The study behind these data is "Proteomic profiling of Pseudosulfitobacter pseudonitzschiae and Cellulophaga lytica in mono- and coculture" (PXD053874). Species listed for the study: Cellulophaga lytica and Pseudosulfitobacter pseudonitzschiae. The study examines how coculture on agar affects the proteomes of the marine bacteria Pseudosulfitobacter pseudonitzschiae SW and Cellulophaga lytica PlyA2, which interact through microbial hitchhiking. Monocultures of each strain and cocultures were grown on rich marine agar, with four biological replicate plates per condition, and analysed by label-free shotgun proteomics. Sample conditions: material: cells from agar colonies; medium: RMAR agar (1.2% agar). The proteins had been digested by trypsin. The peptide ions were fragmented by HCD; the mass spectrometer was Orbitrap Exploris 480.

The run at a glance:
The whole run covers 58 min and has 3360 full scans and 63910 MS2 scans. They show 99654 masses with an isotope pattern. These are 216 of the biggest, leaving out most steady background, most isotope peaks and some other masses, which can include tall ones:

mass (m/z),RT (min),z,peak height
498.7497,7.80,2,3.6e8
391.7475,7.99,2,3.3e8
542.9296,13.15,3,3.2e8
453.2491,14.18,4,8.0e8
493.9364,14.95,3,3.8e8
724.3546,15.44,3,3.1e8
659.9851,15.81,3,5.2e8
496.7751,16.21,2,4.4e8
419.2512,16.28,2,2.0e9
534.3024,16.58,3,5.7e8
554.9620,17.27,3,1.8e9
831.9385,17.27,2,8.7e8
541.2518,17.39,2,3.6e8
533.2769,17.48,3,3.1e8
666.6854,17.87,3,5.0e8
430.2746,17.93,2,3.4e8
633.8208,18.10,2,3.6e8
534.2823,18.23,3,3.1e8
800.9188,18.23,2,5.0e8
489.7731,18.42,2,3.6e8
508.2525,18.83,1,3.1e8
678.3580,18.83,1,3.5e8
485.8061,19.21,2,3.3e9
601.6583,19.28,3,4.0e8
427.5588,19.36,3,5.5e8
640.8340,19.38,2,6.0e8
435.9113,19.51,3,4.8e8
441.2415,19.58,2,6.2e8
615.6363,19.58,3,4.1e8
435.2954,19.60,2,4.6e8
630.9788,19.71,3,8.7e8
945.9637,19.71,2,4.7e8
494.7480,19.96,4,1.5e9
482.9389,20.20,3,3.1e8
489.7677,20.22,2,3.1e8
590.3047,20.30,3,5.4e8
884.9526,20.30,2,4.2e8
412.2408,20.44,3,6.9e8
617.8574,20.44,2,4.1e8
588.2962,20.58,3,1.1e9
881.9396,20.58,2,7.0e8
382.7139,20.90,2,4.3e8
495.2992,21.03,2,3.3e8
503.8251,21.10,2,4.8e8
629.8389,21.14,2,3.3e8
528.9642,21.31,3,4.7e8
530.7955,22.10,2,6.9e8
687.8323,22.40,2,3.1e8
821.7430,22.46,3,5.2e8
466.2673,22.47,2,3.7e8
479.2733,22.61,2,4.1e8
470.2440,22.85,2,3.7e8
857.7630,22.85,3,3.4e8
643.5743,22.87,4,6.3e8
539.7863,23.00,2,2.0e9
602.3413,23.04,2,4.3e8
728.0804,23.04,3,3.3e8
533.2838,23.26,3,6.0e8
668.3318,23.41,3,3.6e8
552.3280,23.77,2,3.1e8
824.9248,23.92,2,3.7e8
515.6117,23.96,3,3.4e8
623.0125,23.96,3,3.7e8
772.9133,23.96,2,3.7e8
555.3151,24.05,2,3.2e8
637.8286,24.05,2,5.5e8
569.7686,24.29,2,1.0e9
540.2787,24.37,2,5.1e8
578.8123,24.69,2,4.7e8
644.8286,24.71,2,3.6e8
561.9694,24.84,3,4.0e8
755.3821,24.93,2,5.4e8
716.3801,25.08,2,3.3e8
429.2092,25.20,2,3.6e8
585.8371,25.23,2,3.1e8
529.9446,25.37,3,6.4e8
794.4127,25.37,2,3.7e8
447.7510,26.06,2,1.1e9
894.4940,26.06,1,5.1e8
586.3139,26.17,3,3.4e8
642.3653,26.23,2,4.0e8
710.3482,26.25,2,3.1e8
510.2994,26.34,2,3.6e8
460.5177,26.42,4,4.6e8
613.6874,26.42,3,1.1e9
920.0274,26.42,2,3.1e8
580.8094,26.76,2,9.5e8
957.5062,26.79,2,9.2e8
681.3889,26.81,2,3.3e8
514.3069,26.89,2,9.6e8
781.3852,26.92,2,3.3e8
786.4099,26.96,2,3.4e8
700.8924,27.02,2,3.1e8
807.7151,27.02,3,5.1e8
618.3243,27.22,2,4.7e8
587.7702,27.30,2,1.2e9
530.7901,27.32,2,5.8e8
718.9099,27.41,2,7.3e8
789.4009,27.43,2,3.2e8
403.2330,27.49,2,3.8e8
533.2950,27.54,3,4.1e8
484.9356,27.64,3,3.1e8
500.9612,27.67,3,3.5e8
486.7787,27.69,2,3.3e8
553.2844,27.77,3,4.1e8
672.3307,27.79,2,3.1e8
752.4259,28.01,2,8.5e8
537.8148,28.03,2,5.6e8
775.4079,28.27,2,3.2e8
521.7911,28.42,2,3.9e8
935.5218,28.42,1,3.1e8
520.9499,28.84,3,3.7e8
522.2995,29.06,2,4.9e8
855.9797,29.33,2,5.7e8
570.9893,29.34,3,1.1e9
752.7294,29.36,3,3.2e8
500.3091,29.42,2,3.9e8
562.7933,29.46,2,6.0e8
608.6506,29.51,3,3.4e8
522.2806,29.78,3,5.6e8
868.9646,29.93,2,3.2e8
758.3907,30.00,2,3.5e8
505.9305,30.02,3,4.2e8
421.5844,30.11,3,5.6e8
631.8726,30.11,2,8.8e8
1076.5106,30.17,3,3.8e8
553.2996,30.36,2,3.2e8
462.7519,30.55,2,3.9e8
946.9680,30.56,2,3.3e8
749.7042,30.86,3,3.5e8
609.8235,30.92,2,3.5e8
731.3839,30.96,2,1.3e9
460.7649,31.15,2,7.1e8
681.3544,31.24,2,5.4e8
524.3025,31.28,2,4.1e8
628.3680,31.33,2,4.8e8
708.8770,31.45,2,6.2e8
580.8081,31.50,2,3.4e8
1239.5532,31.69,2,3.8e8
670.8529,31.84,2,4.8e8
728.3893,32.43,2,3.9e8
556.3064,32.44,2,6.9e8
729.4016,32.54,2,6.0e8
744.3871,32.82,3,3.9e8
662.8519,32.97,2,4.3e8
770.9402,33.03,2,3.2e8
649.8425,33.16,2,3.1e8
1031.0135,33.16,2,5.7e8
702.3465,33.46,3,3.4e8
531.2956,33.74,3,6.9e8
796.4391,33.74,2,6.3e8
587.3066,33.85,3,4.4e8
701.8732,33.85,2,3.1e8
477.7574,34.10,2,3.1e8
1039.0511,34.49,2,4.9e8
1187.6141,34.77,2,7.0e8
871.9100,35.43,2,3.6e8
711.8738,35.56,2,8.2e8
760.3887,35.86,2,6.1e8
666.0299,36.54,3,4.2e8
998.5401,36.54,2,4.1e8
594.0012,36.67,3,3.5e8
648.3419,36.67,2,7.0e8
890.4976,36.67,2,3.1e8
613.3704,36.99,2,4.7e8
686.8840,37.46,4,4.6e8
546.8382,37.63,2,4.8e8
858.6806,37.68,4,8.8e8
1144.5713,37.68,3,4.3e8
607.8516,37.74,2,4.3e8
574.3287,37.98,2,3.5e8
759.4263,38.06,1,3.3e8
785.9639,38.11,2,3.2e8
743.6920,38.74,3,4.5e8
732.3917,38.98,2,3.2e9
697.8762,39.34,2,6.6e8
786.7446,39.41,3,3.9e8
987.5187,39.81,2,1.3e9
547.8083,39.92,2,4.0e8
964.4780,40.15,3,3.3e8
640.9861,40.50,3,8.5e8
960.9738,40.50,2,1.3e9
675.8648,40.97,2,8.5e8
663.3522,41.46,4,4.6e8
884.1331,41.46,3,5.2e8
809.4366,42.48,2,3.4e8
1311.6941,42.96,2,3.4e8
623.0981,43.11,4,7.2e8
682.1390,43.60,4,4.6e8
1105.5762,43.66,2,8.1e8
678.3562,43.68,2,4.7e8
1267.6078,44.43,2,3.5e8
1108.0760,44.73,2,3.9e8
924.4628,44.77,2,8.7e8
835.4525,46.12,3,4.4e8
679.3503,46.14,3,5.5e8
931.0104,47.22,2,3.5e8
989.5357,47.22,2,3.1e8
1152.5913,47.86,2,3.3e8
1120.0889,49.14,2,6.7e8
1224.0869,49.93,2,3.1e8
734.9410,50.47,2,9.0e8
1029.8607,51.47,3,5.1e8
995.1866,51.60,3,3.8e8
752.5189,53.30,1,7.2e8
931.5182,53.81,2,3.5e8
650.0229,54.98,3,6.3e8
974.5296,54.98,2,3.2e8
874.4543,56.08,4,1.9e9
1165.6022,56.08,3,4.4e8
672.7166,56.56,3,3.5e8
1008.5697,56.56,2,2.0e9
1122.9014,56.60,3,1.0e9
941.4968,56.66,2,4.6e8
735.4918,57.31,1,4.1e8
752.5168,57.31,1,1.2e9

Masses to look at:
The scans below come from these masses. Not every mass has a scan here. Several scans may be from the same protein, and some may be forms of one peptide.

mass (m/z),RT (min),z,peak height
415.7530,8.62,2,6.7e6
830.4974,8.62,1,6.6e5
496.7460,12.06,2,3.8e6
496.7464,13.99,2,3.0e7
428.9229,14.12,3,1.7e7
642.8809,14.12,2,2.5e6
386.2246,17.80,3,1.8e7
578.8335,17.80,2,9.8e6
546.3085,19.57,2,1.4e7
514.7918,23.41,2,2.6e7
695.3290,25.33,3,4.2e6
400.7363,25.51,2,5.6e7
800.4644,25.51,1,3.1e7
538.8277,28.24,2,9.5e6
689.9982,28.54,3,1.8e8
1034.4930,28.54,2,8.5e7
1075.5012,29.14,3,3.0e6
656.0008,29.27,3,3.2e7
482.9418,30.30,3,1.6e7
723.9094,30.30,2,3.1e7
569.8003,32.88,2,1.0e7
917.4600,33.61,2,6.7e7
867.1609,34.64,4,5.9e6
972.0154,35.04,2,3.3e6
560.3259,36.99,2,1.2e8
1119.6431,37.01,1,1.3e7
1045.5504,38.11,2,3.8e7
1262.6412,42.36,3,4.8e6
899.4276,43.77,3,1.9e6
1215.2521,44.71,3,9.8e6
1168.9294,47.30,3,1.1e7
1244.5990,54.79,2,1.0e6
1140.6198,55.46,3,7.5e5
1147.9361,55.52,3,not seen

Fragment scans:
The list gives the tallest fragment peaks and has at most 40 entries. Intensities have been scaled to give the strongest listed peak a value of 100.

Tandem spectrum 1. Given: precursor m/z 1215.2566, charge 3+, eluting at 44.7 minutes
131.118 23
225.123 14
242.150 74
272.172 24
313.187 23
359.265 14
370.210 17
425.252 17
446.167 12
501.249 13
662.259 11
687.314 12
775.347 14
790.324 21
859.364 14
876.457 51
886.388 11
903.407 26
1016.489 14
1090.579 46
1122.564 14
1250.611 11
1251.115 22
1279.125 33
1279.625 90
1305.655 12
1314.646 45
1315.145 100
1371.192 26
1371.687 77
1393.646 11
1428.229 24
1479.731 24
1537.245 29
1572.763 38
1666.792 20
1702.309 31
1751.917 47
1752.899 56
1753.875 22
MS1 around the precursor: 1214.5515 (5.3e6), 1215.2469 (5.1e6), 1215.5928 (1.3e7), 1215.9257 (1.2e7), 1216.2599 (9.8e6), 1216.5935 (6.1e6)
Candidates: none found

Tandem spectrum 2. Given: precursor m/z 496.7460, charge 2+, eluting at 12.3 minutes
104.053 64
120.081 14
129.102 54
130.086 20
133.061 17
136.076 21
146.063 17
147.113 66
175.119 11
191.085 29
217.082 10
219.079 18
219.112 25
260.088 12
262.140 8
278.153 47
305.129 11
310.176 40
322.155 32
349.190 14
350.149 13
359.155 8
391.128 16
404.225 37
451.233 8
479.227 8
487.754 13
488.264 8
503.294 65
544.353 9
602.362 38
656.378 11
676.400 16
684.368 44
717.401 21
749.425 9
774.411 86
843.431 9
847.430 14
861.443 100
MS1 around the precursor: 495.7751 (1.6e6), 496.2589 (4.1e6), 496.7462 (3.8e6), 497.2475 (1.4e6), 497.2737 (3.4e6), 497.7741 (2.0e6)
Candidates:
  MSGDVVSAAR - 99%
Interpreted peaks: immonium M at 104.053, y(1) at 175.119, a(2) at 191.085, b(2) at 219.079, internal-SGD at 260.088, internal-SGDV at 359.155, b(4) at 391.128, y(4) at 404.225, y(5) at 503.294, y(6) at 602.362, y(8) at 774.411, y(9)-18 at 843.431, y(9) at 861.443

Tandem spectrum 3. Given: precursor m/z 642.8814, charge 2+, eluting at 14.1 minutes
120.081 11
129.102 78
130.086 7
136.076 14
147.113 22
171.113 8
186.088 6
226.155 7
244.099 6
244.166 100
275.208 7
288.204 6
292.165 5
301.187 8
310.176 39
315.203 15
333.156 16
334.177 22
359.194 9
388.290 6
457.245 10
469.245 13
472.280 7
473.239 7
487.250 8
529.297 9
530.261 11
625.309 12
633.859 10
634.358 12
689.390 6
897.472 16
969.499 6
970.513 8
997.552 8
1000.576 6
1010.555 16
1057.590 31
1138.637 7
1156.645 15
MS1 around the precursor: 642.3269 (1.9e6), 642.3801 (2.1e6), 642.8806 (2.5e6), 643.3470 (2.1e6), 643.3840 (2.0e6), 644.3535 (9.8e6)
Candidates:
  KVGPTIADDIKK - 99%
Interpreted peaks: y(1)-18 at 129.102, y(1)-17 at 130.086, y(1) at 147.113, y(2) at 275.208, y(3) at 388.290, y(10)^2 at 529.297, p-17^2 at 634.358, y(6) at 689.390, b(9) at 897.472, y(9) at 1000.576, b(10) at 1010.555, y(10) at 1057.590, b(11) at 1138.637, y(11) at 1156.645

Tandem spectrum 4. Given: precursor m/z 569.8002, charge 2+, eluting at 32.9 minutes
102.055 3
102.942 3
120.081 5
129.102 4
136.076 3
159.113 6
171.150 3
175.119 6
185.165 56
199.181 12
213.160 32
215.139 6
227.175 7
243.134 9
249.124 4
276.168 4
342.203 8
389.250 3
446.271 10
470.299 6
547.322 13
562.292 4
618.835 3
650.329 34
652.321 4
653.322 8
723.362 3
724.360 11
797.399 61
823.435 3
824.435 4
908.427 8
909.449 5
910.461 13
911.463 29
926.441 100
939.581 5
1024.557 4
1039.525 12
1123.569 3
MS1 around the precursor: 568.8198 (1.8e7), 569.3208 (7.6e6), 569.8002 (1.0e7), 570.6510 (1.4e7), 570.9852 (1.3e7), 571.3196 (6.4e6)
Candidates:
  VLEFCTGLTR - 90%
Interpreted peaks: immonium E at 102.055, immonium F at 120.081, y(1) at 175.119, a(2) at 185.165, b(2) at 213.160, internal-LT at 215.139, internal-LE at 243.134, y(2) at 276.168, b(3) at 342.203, y(3) at 389.250, y(4) at 446.271, y(5) at 547.322, y(6) at 650.329, y(7) at 797.399, y(8)-18 at 908.427, y(8) at 926.441, y(9) at 1039.525

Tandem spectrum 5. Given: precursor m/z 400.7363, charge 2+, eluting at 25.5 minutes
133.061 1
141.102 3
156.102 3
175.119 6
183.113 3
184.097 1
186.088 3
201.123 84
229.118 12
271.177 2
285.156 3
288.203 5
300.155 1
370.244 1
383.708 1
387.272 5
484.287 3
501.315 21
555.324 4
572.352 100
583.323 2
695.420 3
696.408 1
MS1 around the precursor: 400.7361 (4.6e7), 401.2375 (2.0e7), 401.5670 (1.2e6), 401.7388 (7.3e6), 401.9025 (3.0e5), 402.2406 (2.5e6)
Candidates:
  DIANVLR - 99%
Interpreted peaks: y(1) at 175.119, internal-AN at 186.088, a(2) at 201.123, b(2) at 229.118, y(2)-17 at 271.177, internal-ANV at 285.156, y(2) at 288.203, b(3) at 300.155, y(3)-17 at 370.244, y(3) at 387.272, y(4)-17 at 484.287, y(4) at 501.315, y(5)-17 at 555.324, y(5) at 572.352

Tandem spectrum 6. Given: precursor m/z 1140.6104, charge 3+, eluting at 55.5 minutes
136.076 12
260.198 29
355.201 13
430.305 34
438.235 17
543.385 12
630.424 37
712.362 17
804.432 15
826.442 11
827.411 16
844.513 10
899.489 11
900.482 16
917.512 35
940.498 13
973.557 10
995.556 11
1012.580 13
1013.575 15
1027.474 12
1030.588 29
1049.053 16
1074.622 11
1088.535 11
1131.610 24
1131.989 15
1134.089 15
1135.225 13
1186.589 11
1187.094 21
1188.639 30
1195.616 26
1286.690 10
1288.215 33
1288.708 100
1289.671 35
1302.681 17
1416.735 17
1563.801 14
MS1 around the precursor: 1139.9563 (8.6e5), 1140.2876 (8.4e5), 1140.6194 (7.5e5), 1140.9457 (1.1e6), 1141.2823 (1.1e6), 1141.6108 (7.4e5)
Candidates:
  LFTSLQNLLPSGLTLEEFNNGGTEDVSIGILK - 90%
Interpreted peaks: y(2) at 260.198, y(4) at 430.305, y(5) at 543.385, y(6) at 630.424, b(7) at 804.432, y(8) at 844.513, b(8)-18 at 899.489, b(8)-17 at 900.482, b(8) at 917.512, y(9) at 973.557, b(9)-18 at 1012.580, b(9)-17 at 1013.575, b(9) at 1030.588, y(10) at 1074.622, y(11) at 1131.610, y(23)-18^2 at 1186.589, y(23)-17^2 at 1187.094, y(12) at 1188.639, y(23)^2 at 1195.616, y(13) at 1302.681, y(14) at 1416.735, y(15) at 1563.801

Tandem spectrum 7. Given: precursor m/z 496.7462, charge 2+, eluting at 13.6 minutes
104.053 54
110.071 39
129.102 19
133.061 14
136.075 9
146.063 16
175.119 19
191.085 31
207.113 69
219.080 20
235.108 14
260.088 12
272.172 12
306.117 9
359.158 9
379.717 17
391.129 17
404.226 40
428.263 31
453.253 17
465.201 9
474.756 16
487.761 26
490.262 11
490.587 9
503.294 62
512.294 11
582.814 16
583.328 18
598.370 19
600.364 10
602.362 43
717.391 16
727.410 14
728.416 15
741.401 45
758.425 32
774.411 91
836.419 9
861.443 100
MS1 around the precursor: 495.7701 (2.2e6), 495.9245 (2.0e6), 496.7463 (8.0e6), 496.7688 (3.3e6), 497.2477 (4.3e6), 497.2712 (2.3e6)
The same precursor as scan 2. Recurring here: that scan's b(2), b(4), y(1), y(4), y(5), y(6), y(8) and y(9).
Candidates:
  MSGDVVSAAR - 99%
Interpreted peaks: immonium M at 104.053, y(1) at 175.119, a(2) at 191.085, b(2) at 219.080, internal-SGD at 260.088, internal-SGDV at 359.158, b(4) at 391.129, y(4) at 404.226, y(5) at 503.294, y(6) at 602.362, y(7) at 717.391, y(8) at 774.411, y(9) at 861.443

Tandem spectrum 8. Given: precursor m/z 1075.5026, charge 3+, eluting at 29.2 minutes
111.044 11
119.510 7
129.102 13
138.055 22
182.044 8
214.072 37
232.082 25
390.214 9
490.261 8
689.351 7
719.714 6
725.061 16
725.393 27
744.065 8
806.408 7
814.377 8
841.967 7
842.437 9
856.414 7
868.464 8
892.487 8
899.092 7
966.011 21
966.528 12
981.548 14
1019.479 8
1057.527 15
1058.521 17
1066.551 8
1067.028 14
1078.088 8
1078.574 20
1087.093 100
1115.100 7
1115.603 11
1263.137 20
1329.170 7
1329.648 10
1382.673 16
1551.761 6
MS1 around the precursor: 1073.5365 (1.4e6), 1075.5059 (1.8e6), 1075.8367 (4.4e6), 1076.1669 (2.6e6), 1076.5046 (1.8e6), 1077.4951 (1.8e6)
Candidates: none found

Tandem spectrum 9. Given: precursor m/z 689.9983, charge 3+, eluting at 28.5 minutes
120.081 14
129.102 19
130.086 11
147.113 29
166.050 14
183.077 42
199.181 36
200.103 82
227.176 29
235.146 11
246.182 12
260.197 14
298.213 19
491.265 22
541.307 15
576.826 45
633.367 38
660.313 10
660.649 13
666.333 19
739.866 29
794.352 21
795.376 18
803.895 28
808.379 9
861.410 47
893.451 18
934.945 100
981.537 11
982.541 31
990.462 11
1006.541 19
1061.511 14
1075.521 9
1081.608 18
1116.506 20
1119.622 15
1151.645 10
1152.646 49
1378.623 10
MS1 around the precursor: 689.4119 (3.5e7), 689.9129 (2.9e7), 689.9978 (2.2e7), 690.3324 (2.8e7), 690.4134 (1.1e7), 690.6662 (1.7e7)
Candidates:
  AQFDQFNRPAVGMDMNVK - 99%
Interpreted peaks: immonium F at 120.081, y(1)-18 at 129.102, y(1)-17 at 130.086, y(1) at 147.113, b(2)-17 at 183.077, b(2) at 200.103, y(2) at 246.182, y(4) at 491.265, b(12)^2 at 666.333, y(13)^2 at 739.866, y(7) at 794.352, y(14)-17^2 at 795.376, y(14)^2 at 803.895, y(15)^2 at 861.410, y(16)^2 at 934.945, y(10) at 1061.511

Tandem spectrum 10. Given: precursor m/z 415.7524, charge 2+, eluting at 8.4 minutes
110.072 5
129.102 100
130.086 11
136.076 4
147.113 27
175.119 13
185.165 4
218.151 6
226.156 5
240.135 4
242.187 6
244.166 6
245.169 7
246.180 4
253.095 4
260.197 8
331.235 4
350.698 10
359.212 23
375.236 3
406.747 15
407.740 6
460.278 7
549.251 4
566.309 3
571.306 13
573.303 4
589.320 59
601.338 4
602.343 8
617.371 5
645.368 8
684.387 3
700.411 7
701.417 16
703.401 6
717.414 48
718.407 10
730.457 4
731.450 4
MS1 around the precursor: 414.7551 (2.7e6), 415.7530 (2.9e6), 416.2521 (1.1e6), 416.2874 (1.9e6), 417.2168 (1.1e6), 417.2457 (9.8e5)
Candidates:
  IKEELAK - 99%
Interpreted peaks: y(1)-18 at 129.102, y(1)-17 at 130.086, y(1) at 147.113, y(2) at 218.151, b(2) at 242.187, y(3) at 331.235, y(6)-17^2 at 350.698, y(6)^2 at 359.212, p-18^2 at 406.747, y(4) at 460.278, y(5)-18 at 571.306, y(5) at 589.320, y(6) at 717.414

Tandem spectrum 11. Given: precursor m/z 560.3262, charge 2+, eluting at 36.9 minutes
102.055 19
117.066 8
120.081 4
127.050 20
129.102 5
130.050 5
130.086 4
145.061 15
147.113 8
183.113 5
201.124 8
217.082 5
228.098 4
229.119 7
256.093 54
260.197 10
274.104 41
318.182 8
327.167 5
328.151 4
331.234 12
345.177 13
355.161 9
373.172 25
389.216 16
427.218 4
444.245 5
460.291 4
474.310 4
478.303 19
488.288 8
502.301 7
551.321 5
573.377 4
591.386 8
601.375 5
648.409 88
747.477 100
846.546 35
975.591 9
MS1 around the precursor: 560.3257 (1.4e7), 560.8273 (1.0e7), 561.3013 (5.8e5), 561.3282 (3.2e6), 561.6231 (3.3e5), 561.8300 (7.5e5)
Candidates:
  GSEVVGLFALK - 99%
Interpreted peaks: immonium E at 102.055, a(2) at 117.066, immonium F at 120.081, b(2)-18 at 127.050, y(1)-18 at 129.102, y(1)-17 at 130.086, b(2) at 145.061, y(1) at 147.113, internal-EV-28 at 201.124, internal-SE at 217.082, internal-EV at 229.119, b(3)-18 at 256.093, y(2) at 260.197, b(3) at 274.104, internal-GLF at 318.182, y(3) at 331.234, a(4) at 345.177, b(4)-18 at 355.161, b(4) at 373.172, internal-GLFA at 389.216, y(4)-18 at 460.291, y(4) at 478.303, p-18^2 at 551.321, y(5) at 591.386, y(6) at 648.409, y(7) at 747.477, y(8) at 846.546, y(9) at 975.591

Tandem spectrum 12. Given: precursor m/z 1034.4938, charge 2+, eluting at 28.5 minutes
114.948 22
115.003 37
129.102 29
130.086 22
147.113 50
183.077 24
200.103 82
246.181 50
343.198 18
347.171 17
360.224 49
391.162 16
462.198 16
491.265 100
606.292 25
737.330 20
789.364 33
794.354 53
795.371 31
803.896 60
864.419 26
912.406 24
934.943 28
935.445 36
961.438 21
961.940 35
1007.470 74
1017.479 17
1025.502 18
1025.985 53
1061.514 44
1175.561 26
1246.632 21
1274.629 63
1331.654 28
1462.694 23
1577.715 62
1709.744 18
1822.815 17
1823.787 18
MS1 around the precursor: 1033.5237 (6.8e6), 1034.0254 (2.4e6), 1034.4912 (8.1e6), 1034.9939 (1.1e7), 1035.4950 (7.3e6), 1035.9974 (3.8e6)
Same neutral mass as scan 9, at another charge and at about the same time. The peaks in common include that scan's b(2), y(1), y(2), y(4), y(7), y(10), y(14)^2 and y(16)^2.
Candidates:
  AQFDQFNRPAVGMDMNVK - 99%
Interpreted peaks: y(1)-18 at 129.102, y(1)-17 at 130.086, y(1) at 147.113, b(2)-17 at 183.077, b(2) at 200.103, y(2) at 246.181, y(3)-17 at 343.198, b(3) at 347.171, y(3) at 360.224, internal-QFD at 391.162, b(4) at 462.198, y(4) at 491.265, y(5) at 606.292, b(6) at 737.330, b(14)^2 at 789.364, y(7) at 794.354, y(14)^2 at 803.896, y(16)^2 at 934.943, y(16)^2 13C at 935.445, b(17)^2 at 961.438, b(17)^2 13C at 961.940, b(8) at 1007.470, p-17^2 at 1025.985, y(10) at 1061.514, b(10) at 1175.561, a(11) at 1246.632, b(11) at 1274.629, b(12) at 1331.654, b(13) at 1462.694, b(14) at 1577.715, b(16) at 1822.815

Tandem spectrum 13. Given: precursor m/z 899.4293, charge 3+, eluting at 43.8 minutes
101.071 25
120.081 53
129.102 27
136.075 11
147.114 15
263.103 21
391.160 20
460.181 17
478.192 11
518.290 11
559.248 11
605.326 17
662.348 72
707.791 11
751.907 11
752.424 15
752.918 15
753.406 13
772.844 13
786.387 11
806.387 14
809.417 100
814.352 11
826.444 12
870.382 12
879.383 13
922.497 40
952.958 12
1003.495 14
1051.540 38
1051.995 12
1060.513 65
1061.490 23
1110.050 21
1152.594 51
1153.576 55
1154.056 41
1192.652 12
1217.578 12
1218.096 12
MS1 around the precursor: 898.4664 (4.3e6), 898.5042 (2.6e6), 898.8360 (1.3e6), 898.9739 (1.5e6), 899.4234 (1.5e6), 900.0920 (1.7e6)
Candidates:
  FDQSVNTSEISSNLTEIFGSGTNVK and a sodium ion in place of a proton (+21.982 Da), position not fixed by the fragments - 90%
Interpreted peaks: immonium Q at 101.071, immonium F at 120.081, y(1)-18 at 129.102, y(1) at 147.114, b(2) at 263.103, b(3) at 391.160, b(4)-18 at 460.181, b(4) at 478.192, y(5) at 518.290, b(5)-18 at 559.248, y(6) at 605.326, y(7) at 662.348, y(8) at 809.417, b(8) at 879.383, y(9) at 922.497, y(18)^2 at 952.958, y(19)^2 at 1003.495, y(10) at 1051.540, y(20)-17^2 at 1051.995, y(20)^2 at 1060.513, y(21)^2 at 1110.050, y(11) at 1152.594, y(22)^2 at 1153.576, y(23)^2 at 1217.578

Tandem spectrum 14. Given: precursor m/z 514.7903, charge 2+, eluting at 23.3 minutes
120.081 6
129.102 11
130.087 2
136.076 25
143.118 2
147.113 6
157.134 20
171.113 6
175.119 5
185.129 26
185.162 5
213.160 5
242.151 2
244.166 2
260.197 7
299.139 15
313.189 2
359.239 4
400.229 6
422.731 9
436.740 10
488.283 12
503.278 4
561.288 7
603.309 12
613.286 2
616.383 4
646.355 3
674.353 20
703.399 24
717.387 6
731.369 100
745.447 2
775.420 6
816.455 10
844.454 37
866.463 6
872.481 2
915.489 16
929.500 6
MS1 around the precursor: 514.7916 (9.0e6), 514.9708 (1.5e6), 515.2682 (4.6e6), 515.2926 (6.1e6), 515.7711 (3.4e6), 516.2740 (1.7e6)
Candidates:
  VGPTIADDIK - 90%
Interpreted peaks: a(2) at 129.102, y(1)-17 at 130.087, y(1) at 147.113, y(2) at 260.197, y(8)^2 at 436.740, y(5) at 561.288, y(7) at 775.420, y(8) at 872.481, y(9) at 929.500

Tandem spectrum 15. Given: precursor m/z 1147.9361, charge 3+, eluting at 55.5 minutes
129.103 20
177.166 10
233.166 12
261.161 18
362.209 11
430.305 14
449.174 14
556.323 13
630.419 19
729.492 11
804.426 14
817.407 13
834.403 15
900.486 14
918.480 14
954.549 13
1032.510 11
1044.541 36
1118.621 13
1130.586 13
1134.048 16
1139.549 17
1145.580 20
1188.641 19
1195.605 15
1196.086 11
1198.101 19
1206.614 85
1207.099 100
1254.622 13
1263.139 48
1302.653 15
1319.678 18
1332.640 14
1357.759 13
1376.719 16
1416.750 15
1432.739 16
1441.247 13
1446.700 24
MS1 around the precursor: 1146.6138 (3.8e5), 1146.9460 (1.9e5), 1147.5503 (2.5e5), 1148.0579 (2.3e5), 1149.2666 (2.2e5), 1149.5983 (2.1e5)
Candidates:
  LFTSLQNLLPSGLTLEEFNNGGTEDVSIGILK with a sodium ion in place of a proton (+21.982 Da); the site is not settled - 40%
Interpreted peaks: y(1)-18 at 129.103, a(2) at 233.166, b(2) at 261.161, b(3) at 362.209, y(4) at 430.305, y(6) at 630.419, y(7) at 729.492, b(7) at 804.426, b(8)-17 at 900.486, y(12) at 1188.641, y(23)-17^2 at 1198.101, y(23)^2 at 1206.614, y(24)-17^2 at 1254.622, y(24)^2 at 1263.139, y(25)^2 at 1319.678, y(26)^2 at 1376.719, y(14) at 1416.750

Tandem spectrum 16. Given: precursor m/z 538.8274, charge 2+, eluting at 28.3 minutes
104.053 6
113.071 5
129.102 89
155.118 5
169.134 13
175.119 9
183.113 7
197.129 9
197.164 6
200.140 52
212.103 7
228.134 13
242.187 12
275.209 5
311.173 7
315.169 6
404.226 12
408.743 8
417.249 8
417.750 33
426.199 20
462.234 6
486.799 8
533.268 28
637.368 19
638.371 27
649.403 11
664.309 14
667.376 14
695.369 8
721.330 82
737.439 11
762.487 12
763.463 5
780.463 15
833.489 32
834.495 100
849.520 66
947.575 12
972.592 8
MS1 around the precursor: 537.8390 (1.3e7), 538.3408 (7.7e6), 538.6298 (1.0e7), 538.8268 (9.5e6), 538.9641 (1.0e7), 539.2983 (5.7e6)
Candidates:
  NLSINFLKK - 99%
Interpreted peaks: y(1)-18 at 129.102, a(2) at 200.140, b(2) at 228.134, y(2) at 275.209, b(3) at 315.169, internal-SINF at 462.234, y(5) at 649.403, y(6) at 762.487, y(7) at 849.520
Probably mixed in: IKPNVDLLGMEQTR, 3+, precursor 538.63. Ions: y(1) at 175.119, b(2) at 242.187, y(3) at 404.226, y(4) at 533.268, y(5) at 664.309, b(6) at 667.376, y(6) at 721.330, b(7) at 780.463

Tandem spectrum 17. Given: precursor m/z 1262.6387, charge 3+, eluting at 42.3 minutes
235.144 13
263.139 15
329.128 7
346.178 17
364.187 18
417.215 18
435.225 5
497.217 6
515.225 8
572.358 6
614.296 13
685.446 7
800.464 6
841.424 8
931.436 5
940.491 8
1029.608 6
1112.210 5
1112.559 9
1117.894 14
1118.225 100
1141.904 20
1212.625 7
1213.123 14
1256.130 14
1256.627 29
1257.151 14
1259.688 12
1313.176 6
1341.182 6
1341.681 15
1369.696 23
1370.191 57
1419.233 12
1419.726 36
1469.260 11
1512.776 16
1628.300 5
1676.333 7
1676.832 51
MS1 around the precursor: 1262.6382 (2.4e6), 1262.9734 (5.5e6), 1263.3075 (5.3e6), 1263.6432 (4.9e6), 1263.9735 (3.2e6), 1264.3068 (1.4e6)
Candidates:
  VYTAPGC[+71.0371]SVVGGISGGSTEISGDFTITETKDIANVLR - 90%
Interpreted peaks: a(2) at 235.144, b(2) at 263.139, internal-PGC[+71.0371] at 329.128, b(3)-18 at 346.178, b(3) at 364.187, b(4)-18 at 417.215, b(4) at 435.225, internal-PGC[+71.0371]SV at 515.225, y(5) at 572.358, internal-PGC[+71.0371]SVV at 614.296, y(6) at 685.446, y(7) at 800.464, b(9)-18 at 931.436, y(17)^2 at 940.491, y(9) at 1029.608, y(23)^2 at 1212.625, y(23)^2 13C at 1213.123, y(24)^2 at 1256.130, p-18^3 at 1256.627, y(11) at 1259.688, y(26)^2 at 1341.182, y(26)^2 13C at 1341.681, y(27)^2 at 1369.696, y(27)^2 13C at 1370.191, y(28)^2 at 1419.233, y(28)^2 13C at 1419.726, y(33)^2 at 1676.333

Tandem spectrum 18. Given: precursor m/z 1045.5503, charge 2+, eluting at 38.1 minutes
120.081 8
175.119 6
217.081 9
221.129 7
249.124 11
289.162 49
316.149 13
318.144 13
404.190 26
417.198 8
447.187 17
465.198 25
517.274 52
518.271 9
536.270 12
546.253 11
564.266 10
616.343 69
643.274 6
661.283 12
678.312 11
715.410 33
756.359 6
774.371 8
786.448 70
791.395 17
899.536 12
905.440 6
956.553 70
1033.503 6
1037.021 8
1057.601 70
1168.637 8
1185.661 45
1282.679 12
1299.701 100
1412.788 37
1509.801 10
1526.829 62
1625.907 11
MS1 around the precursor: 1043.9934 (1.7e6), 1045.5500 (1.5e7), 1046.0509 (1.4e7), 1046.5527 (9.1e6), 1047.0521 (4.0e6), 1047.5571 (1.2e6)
Candidates:
  FTSEVNLNQTGIAVVLDNR - 99%
Interpreted peaks: immonium F at 120.081, y(1) at 175.119, internal-SE at 217.081, a(2) at 221.129, b(2) at 249.124, y(2) at 289.162, internal-SEV at 316.149, b(3)-18 at 318.144, y(3) at 404.190, internal-TSEV at 417.198, b(4)-18 at 447.187, b(4) at 465.198, y(4) at 517.274, a(5) at 536.270, b(5)-18 at 546.253, b(5) at 564.266, y(5) at 616.343, b(6)-17 at 661.283, b(6) at 678.312, y(6) at 715.410, b(7)-17 at 774.371, y(7) at 786.448, b(7) at 791.395, y(8) at 899.536, b(8) at 905.440, y(9) at 956.553, b(9) at 1033.503, y(10) at 1057.601, y(11)-17 at 1168.637, y(11) at 1185.661, y(12)-17 at 1282.679, y(12) at 1299.701, y(13) at 1412.788, y(14)-17 at 1509.801, y(14) at 1526.829, y(15) at 1625.907

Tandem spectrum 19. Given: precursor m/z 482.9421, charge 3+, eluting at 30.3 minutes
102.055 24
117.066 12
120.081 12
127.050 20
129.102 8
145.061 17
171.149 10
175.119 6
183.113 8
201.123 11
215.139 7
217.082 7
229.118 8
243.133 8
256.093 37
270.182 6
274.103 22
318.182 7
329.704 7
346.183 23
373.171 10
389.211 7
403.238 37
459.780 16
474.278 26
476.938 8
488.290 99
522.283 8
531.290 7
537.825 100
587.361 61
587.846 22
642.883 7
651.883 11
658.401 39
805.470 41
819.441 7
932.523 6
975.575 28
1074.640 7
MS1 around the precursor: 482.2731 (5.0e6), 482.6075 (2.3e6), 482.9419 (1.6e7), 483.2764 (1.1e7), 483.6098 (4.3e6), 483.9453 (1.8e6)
Relative to scan 11, the neutral mass is about 327.17 Da heavier. Recurring here: that scan's b(2), b(3) and b(4). Moved by the same mass: that scan's y(1) to 474.278 (y(4) here), y(2) to 587.361 (y(5) here), y(3) to 658.401 (y(6) here), y(4) to 805.470 (y(7) here), y(6) to 975.575 (y(9) here).
Candidates:
  GSEVVGLFALKGNR - 99%
Interpreted peaks: immonium E at 102.055, a(2) at 117.066, immonium F at 120.081, b(2)-18 at 127.050, b(2) at 145.061, y(1) at 175.119, internal-EV-28 at 201.123, internal-SE at 217.082, internal-EV at 229.118, b(3)-18 at 256.093, internal-VGL at 270.182, b(3) at 274.103, internal-GLF at 318.182, y(6)^2 at 329.704, y(3) at 346.183, b(4) at 373.171, y(7)^2 at 403.238, y(8)^2 at 459.780, y(4) at 474.278, p-18^3 at 476.938, y(9)^2 at 488.290, y(10)^2 at 537.825, y(5) at 587.361, y(12)^2 at 651.883, y(6) at 658.401, y(7) at 805.470, y(9) at 975.575, y(10) at 1074.640

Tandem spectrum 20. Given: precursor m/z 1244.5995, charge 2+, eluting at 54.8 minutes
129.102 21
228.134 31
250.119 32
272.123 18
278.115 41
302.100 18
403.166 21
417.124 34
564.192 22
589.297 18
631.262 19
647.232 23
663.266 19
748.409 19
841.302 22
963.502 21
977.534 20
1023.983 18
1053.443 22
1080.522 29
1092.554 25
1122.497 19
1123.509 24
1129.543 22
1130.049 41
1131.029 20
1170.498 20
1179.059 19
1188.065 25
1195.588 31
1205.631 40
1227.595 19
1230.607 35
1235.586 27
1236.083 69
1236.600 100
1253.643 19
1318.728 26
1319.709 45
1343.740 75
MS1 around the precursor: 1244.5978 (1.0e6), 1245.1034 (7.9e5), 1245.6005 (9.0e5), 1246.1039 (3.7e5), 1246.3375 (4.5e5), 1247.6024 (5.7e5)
Candidates: none found

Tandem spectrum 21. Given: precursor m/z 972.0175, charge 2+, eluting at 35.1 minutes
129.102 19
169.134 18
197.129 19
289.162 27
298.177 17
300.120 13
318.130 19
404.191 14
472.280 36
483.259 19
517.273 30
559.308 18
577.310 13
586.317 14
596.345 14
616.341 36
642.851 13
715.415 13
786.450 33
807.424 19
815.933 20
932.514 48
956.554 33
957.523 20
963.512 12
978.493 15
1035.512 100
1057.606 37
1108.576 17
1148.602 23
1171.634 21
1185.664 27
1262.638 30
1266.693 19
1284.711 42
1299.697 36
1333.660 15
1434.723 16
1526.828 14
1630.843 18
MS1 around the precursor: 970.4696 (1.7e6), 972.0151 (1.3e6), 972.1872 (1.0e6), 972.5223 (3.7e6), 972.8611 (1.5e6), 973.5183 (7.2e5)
Against scan 18, this peptide measures about 147.07 Da lighter. Recurring here: scan 18's y(5), y(6), y(7), y(9), y(10), y(11), y(12) and y(14). Shifted by that mass: scan 18's b(4) to 318.130 (b(3) here).
Candidates:
  TSEVNLNQTGIAVVLDNR - 99%
Interpreted peaks: y(2) at 289.162, b(3)-18 at 300.120, b(3) at 318.130, y(3) at 404.191, y(4) at 517.273, y(5) at 616.341, y(6) at 715.415, y(7) at 786.450, y(9) at 956.554, p-17^2 at 963.512, y(10) at 1057.606, y(11) at 1185.664, y(12) at 1299.697, y(14) at 1526.828

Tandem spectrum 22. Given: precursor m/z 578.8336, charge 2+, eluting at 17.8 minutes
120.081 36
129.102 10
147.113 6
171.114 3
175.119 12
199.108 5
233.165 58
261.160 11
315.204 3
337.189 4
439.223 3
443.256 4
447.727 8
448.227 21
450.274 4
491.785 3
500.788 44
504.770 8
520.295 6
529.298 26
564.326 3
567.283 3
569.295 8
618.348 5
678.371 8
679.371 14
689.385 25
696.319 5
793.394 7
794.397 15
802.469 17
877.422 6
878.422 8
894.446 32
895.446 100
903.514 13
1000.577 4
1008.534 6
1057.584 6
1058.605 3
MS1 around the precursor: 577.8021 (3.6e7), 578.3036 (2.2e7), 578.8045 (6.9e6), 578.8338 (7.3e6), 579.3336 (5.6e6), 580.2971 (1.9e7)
Relative to scan 14, the neutral mass is about 128.09 Da heavier. Recurring here: scan 14's y(1). Moved by the same mass, divided by the ion's charge: that scan's y(5) to 689.385 (y(6) here), y(7) to 903.514 (y(8) here), y(8) to 1000.577 (y(9) here), y(8)^2 to 500.788 (y(9)^2 here), y(9) to 1057.584 (y(10) here).
Candidates:
  VGPTIADDIKK - 99%
Interpreted peaks: a(2) at 129.102, y(1) at 147.113, b(4)-18 at 337.189, y(8)-18^2 at 443.256, b(5)-18 at 450.274, y(9)-18^2 at 491.785, y(9)^2 at 500.788, y(10)-18^2 at 520.295, y(10)^2 at 529.298, y(5) at 618.348, y(6) at 689.385, y(7) at 802.469, y(8) at 903.514, y(9) at 1000.577, y(10) at 1057.584
Probably mixed in: FITDNNFKR, 2+, precursor 577.80. Ions: y(1) at 175.119, b(2) at 261.160, y(4) at 564.326, y(5) at 678.371, y(6) at 793.394, y(7) at 894.446

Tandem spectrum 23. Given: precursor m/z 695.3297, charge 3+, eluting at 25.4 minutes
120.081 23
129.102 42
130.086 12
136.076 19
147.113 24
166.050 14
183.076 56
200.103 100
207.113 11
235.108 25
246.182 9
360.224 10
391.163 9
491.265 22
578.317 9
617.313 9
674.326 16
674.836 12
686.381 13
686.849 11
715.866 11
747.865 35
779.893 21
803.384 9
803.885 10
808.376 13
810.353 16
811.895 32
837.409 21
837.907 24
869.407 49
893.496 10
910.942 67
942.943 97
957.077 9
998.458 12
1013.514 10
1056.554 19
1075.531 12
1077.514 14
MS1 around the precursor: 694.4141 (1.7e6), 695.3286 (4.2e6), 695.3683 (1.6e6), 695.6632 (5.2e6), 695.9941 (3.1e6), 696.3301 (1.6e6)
Compared with scan 9, this peptide measures about 15.99 Da heavier. Recurring here: scan 9's b(2), y(1), y(2) and y(4). Moved by the same mass, divided by the ion's charge: that scan's y(7) to 810.353, y(10) to 1077.514, y(13)^2 to 747.865, y(14)^2 to 811.895, y(15)^2 to 869.407.
Candidates:
  AQFDQFNRPAVGM(+15.99)DMNVK - 95%
Interpreted peaks: immonium F at 120.081, y(1)-18 at 129.102, y(1)-17 at 130.086, y(1) at 147.113, b(2)-17 at 183.076, b(2) at 200.103, y(2) at 246.182, y(3) at 360.224, internal-QFD at 391.163, y(4) at 491.265, y(11)^2 at 617.313, y(12)^2 at 674.326, y(13)-64^2 at 715.866, y(13)^2 at 747.865, y(14)-64^2 at 779.893, y(14)-17^2 at 803.384, y(14)-17^2 13C at 803.885, y(7) at 810.353, y(14)^2 at 811.895, y(15)-64^2 at 837.409, y(15)-64^2 13C at 837.907, y(15)^2 at 869.407, y(16)-64^2 at 910.942, y(16)^2 at 942.943, y(17)-17^2 at 998.458, y(10)-64 at 1013.514, y(10) at 1077.514

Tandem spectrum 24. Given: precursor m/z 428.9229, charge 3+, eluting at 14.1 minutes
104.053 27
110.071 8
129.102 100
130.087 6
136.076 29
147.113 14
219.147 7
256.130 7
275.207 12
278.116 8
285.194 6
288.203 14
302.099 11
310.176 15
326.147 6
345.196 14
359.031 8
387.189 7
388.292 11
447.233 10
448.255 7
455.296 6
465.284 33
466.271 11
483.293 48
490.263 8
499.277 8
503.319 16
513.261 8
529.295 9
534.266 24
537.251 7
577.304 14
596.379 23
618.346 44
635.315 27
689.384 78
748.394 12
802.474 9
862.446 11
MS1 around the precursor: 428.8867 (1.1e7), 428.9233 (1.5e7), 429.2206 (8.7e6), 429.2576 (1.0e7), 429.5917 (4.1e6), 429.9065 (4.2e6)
The same neutral mass as scan 3, in a different charge state and at about the same time. Recurring here: scan 3's y(1), y(2), y(3), y(6) and y(10)^2.
Candidates:
  KVGPTIADDIKK - 99%
Interpreted peaks: y(1)-18 at 129.102, y(1)-17 at 130.087, y(1) at 147.113, internal-GPT at 256.130, y(2) at 275.207, b(3) at 285.194, internal-ADD at 302.099, y(6)^2 at 345.196, y(3) at 388.292, a(5) at 455.296, b(5)-18 at 465.284, b(5)-17 at 466.271, b(5) at 483.293, y(4) at 503.319, y(10)^2 at 529.295, b(6) at 596.379, y(5) at 618.346, y(6) at 689.384, y(7) at 802.474
Probably mixed in: MKYNLTSHYK, 3+, precursor 428.89. Ions: y(2) at 310.176, y(3) at 447.233, y(4) at 534.266, b(4) at 537.251, y(5) at 635.315, y(6) at 748.394, y(7) at 862.446

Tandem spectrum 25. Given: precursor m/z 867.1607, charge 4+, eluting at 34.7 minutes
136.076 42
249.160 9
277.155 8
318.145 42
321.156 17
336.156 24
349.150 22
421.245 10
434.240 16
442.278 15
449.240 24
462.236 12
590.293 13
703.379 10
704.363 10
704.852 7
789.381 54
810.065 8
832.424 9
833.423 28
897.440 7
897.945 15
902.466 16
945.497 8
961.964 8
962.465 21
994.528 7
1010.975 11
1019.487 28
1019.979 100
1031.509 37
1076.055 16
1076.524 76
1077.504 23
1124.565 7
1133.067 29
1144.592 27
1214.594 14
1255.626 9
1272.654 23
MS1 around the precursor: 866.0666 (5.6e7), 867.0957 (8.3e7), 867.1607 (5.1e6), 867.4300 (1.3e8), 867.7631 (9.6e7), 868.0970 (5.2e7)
Candidates: no reliable match

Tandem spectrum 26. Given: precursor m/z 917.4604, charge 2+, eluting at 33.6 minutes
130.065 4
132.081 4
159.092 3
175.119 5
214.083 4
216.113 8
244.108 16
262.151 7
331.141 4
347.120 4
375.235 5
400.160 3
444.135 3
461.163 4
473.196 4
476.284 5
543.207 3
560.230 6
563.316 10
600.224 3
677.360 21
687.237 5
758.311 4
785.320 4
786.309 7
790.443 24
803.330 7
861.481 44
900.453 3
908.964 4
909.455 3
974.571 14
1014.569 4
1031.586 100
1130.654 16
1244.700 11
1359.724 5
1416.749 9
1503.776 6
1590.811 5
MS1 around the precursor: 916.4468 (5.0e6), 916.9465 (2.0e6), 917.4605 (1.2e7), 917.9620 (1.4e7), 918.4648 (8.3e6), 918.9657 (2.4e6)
Candidates:
  GWSSGDNVGLALNSTLSR - 99%
Interpreted peaks: immonium W at 159.092, y(1) at 175.119, a(2) at 216.113, b(2) at 244.108, y(2) at 262.151, b(3) at 331.141, internal-SSGD at 347.120, y(3) at 375.235, b(4)-18 at 400.160, y(4) at 476.284, y(5) at 563.316, y(6) at 677.360, b(7)-17 at 687.237, b(8)-18 at 785.320, b(8)-17 at 786.309, y(7) at 790.443, b(8) at 803.330, y(8) at 861.481, y(9) at 974.571, y(10)-17 at 1014.569, y(10) at 1031.586, y(11) at 1130.654, y(12) at 1244.700, y(13) at 1359.724, y(14) at 1416.749, y(15) at 1503.776, y(16) at 1590.811

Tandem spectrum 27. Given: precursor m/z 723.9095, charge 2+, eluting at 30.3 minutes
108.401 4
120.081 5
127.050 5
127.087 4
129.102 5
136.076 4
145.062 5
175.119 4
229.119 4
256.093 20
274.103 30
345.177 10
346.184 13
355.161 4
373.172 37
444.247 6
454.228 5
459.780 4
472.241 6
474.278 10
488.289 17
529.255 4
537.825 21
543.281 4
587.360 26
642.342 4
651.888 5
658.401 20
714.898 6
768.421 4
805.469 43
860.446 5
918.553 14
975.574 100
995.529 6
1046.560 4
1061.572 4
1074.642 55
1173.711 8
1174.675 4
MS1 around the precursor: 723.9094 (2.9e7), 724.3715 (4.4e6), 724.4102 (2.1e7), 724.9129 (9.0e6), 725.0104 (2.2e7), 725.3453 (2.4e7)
Same neutral mass as scan 19, at another charge and at about the same time. The peaks in common include that scan's y(5), y(6), y(7), y(8)^2, y(9), y(9)^2, y(10) and y(10)^2.
Candidates:
  GSEVVGLFALKGNR - 99%
Interpreted peaks: immonium F at 120.081, b(2)-18 at 127.050, b(2) at 145.062, y(1) at 175.119, internal-EV at 229.119, b(3)-18 at 256.093, b(3) at 274.103, a(4) at 345.177, y(3) at 346.184, b(4)-18 at 355.161, b(4) at 373.172, a(5) at 444.247, b(5)-18 at 454.228, y(8)^2 at 459.780, b(5) at 472.241, y(4) at 474.278, y(9)^2 at 488.289, y(10)^2 at 537.825, y(5) at 587.360, b(7) at 642.342, y(6) at 658.401, p-18^2 at 714.898, y(7) at 805.469, b(9) at 860.446, y(8) at 918.553, y(9) at 975.574, y(10) at 1074.642, y(11) at 1173.711

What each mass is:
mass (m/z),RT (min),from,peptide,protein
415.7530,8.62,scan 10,IKEELAK,secD
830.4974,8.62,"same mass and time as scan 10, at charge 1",IKEELAK,secD
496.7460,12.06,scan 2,MSGDVVSAAR,secD
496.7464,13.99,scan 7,MSGDVVSAAR,secD
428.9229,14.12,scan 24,KVGPTIADDIKK,secD
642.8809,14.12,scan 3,KVGPTIADDIKK,secD
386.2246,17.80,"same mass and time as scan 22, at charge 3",VGPTIADDIKK,secD
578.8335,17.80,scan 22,VGPTIADDIKK,secD
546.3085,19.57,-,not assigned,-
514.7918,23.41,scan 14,VGPTIADDIK,secD
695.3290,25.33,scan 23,AQFDQFNRPAVGM(+15.99)DMNVK,secD
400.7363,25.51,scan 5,DIANVLR,secD
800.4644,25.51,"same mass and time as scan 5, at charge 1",DIANVLR,secD
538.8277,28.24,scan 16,NLSINFLKK,secD
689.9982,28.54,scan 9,AQFDQFNRPAVGMDMNVK,secD
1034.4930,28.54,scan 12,AQFDQFNRPAVGMDMNVK,secD
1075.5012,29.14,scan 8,not assigned,-
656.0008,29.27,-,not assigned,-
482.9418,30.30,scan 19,GSEVVGLFALKGNR,secD
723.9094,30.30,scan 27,GSEVVGLFALKGNR,secD
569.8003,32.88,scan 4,VLEFCTGLTR,secD
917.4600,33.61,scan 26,GWSSGDNVGLALNSTLSR,secD
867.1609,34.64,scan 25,not assigned,-
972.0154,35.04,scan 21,TSEVNLNQTGIAVVLDNR,secD
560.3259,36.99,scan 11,GSEVVGLFALK,secD
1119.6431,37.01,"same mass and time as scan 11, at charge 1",GSEVVGLFALK,secD
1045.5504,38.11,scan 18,FTSEVNLNQTGIAVVLDNR,secD
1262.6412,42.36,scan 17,VYTAPGC[+71.0371]SVVGGISGGSTEISGDFTITETKDIANVLR,secD
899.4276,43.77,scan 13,"FDQSVNTSEISSNLTEIFGSGTNVK and a sodium ion in place of a proton (+21.982 Da), position not fixed by the fragments",secD
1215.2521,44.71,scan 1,not assigned,-
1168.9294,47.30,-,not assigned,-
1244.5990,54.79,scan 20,not assigned,-
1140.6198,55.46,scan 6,LFTSLQNLLPSGLTLEEFNNGGTEDVSIGILK,secD
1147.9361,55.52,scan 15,"LFTSLQNLLPSGLTLEEFNNGGTEDVSIGILK, carrying a sodium ion in place of a proton (+21.982 Da) at an undetermined site (only a guess)","secD, if the peptide is right"

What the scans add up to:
- Scans 2, 3, 4, 5, 6, 7, 9, 10, 11, 12, 13, 14, 16, 17, 18, 19, 21, 22, 23, 24, 26 and 27: 17 peptides of Multifunctional fusion protein (secD, F0RGC4). These scans cover residues 364-377, 383-410, 418-473, 575-581, 658-667, 672-680, 720-744, 775-806, 809-820 and 912-929 of its 999 residues. Scan 15 may belong here too.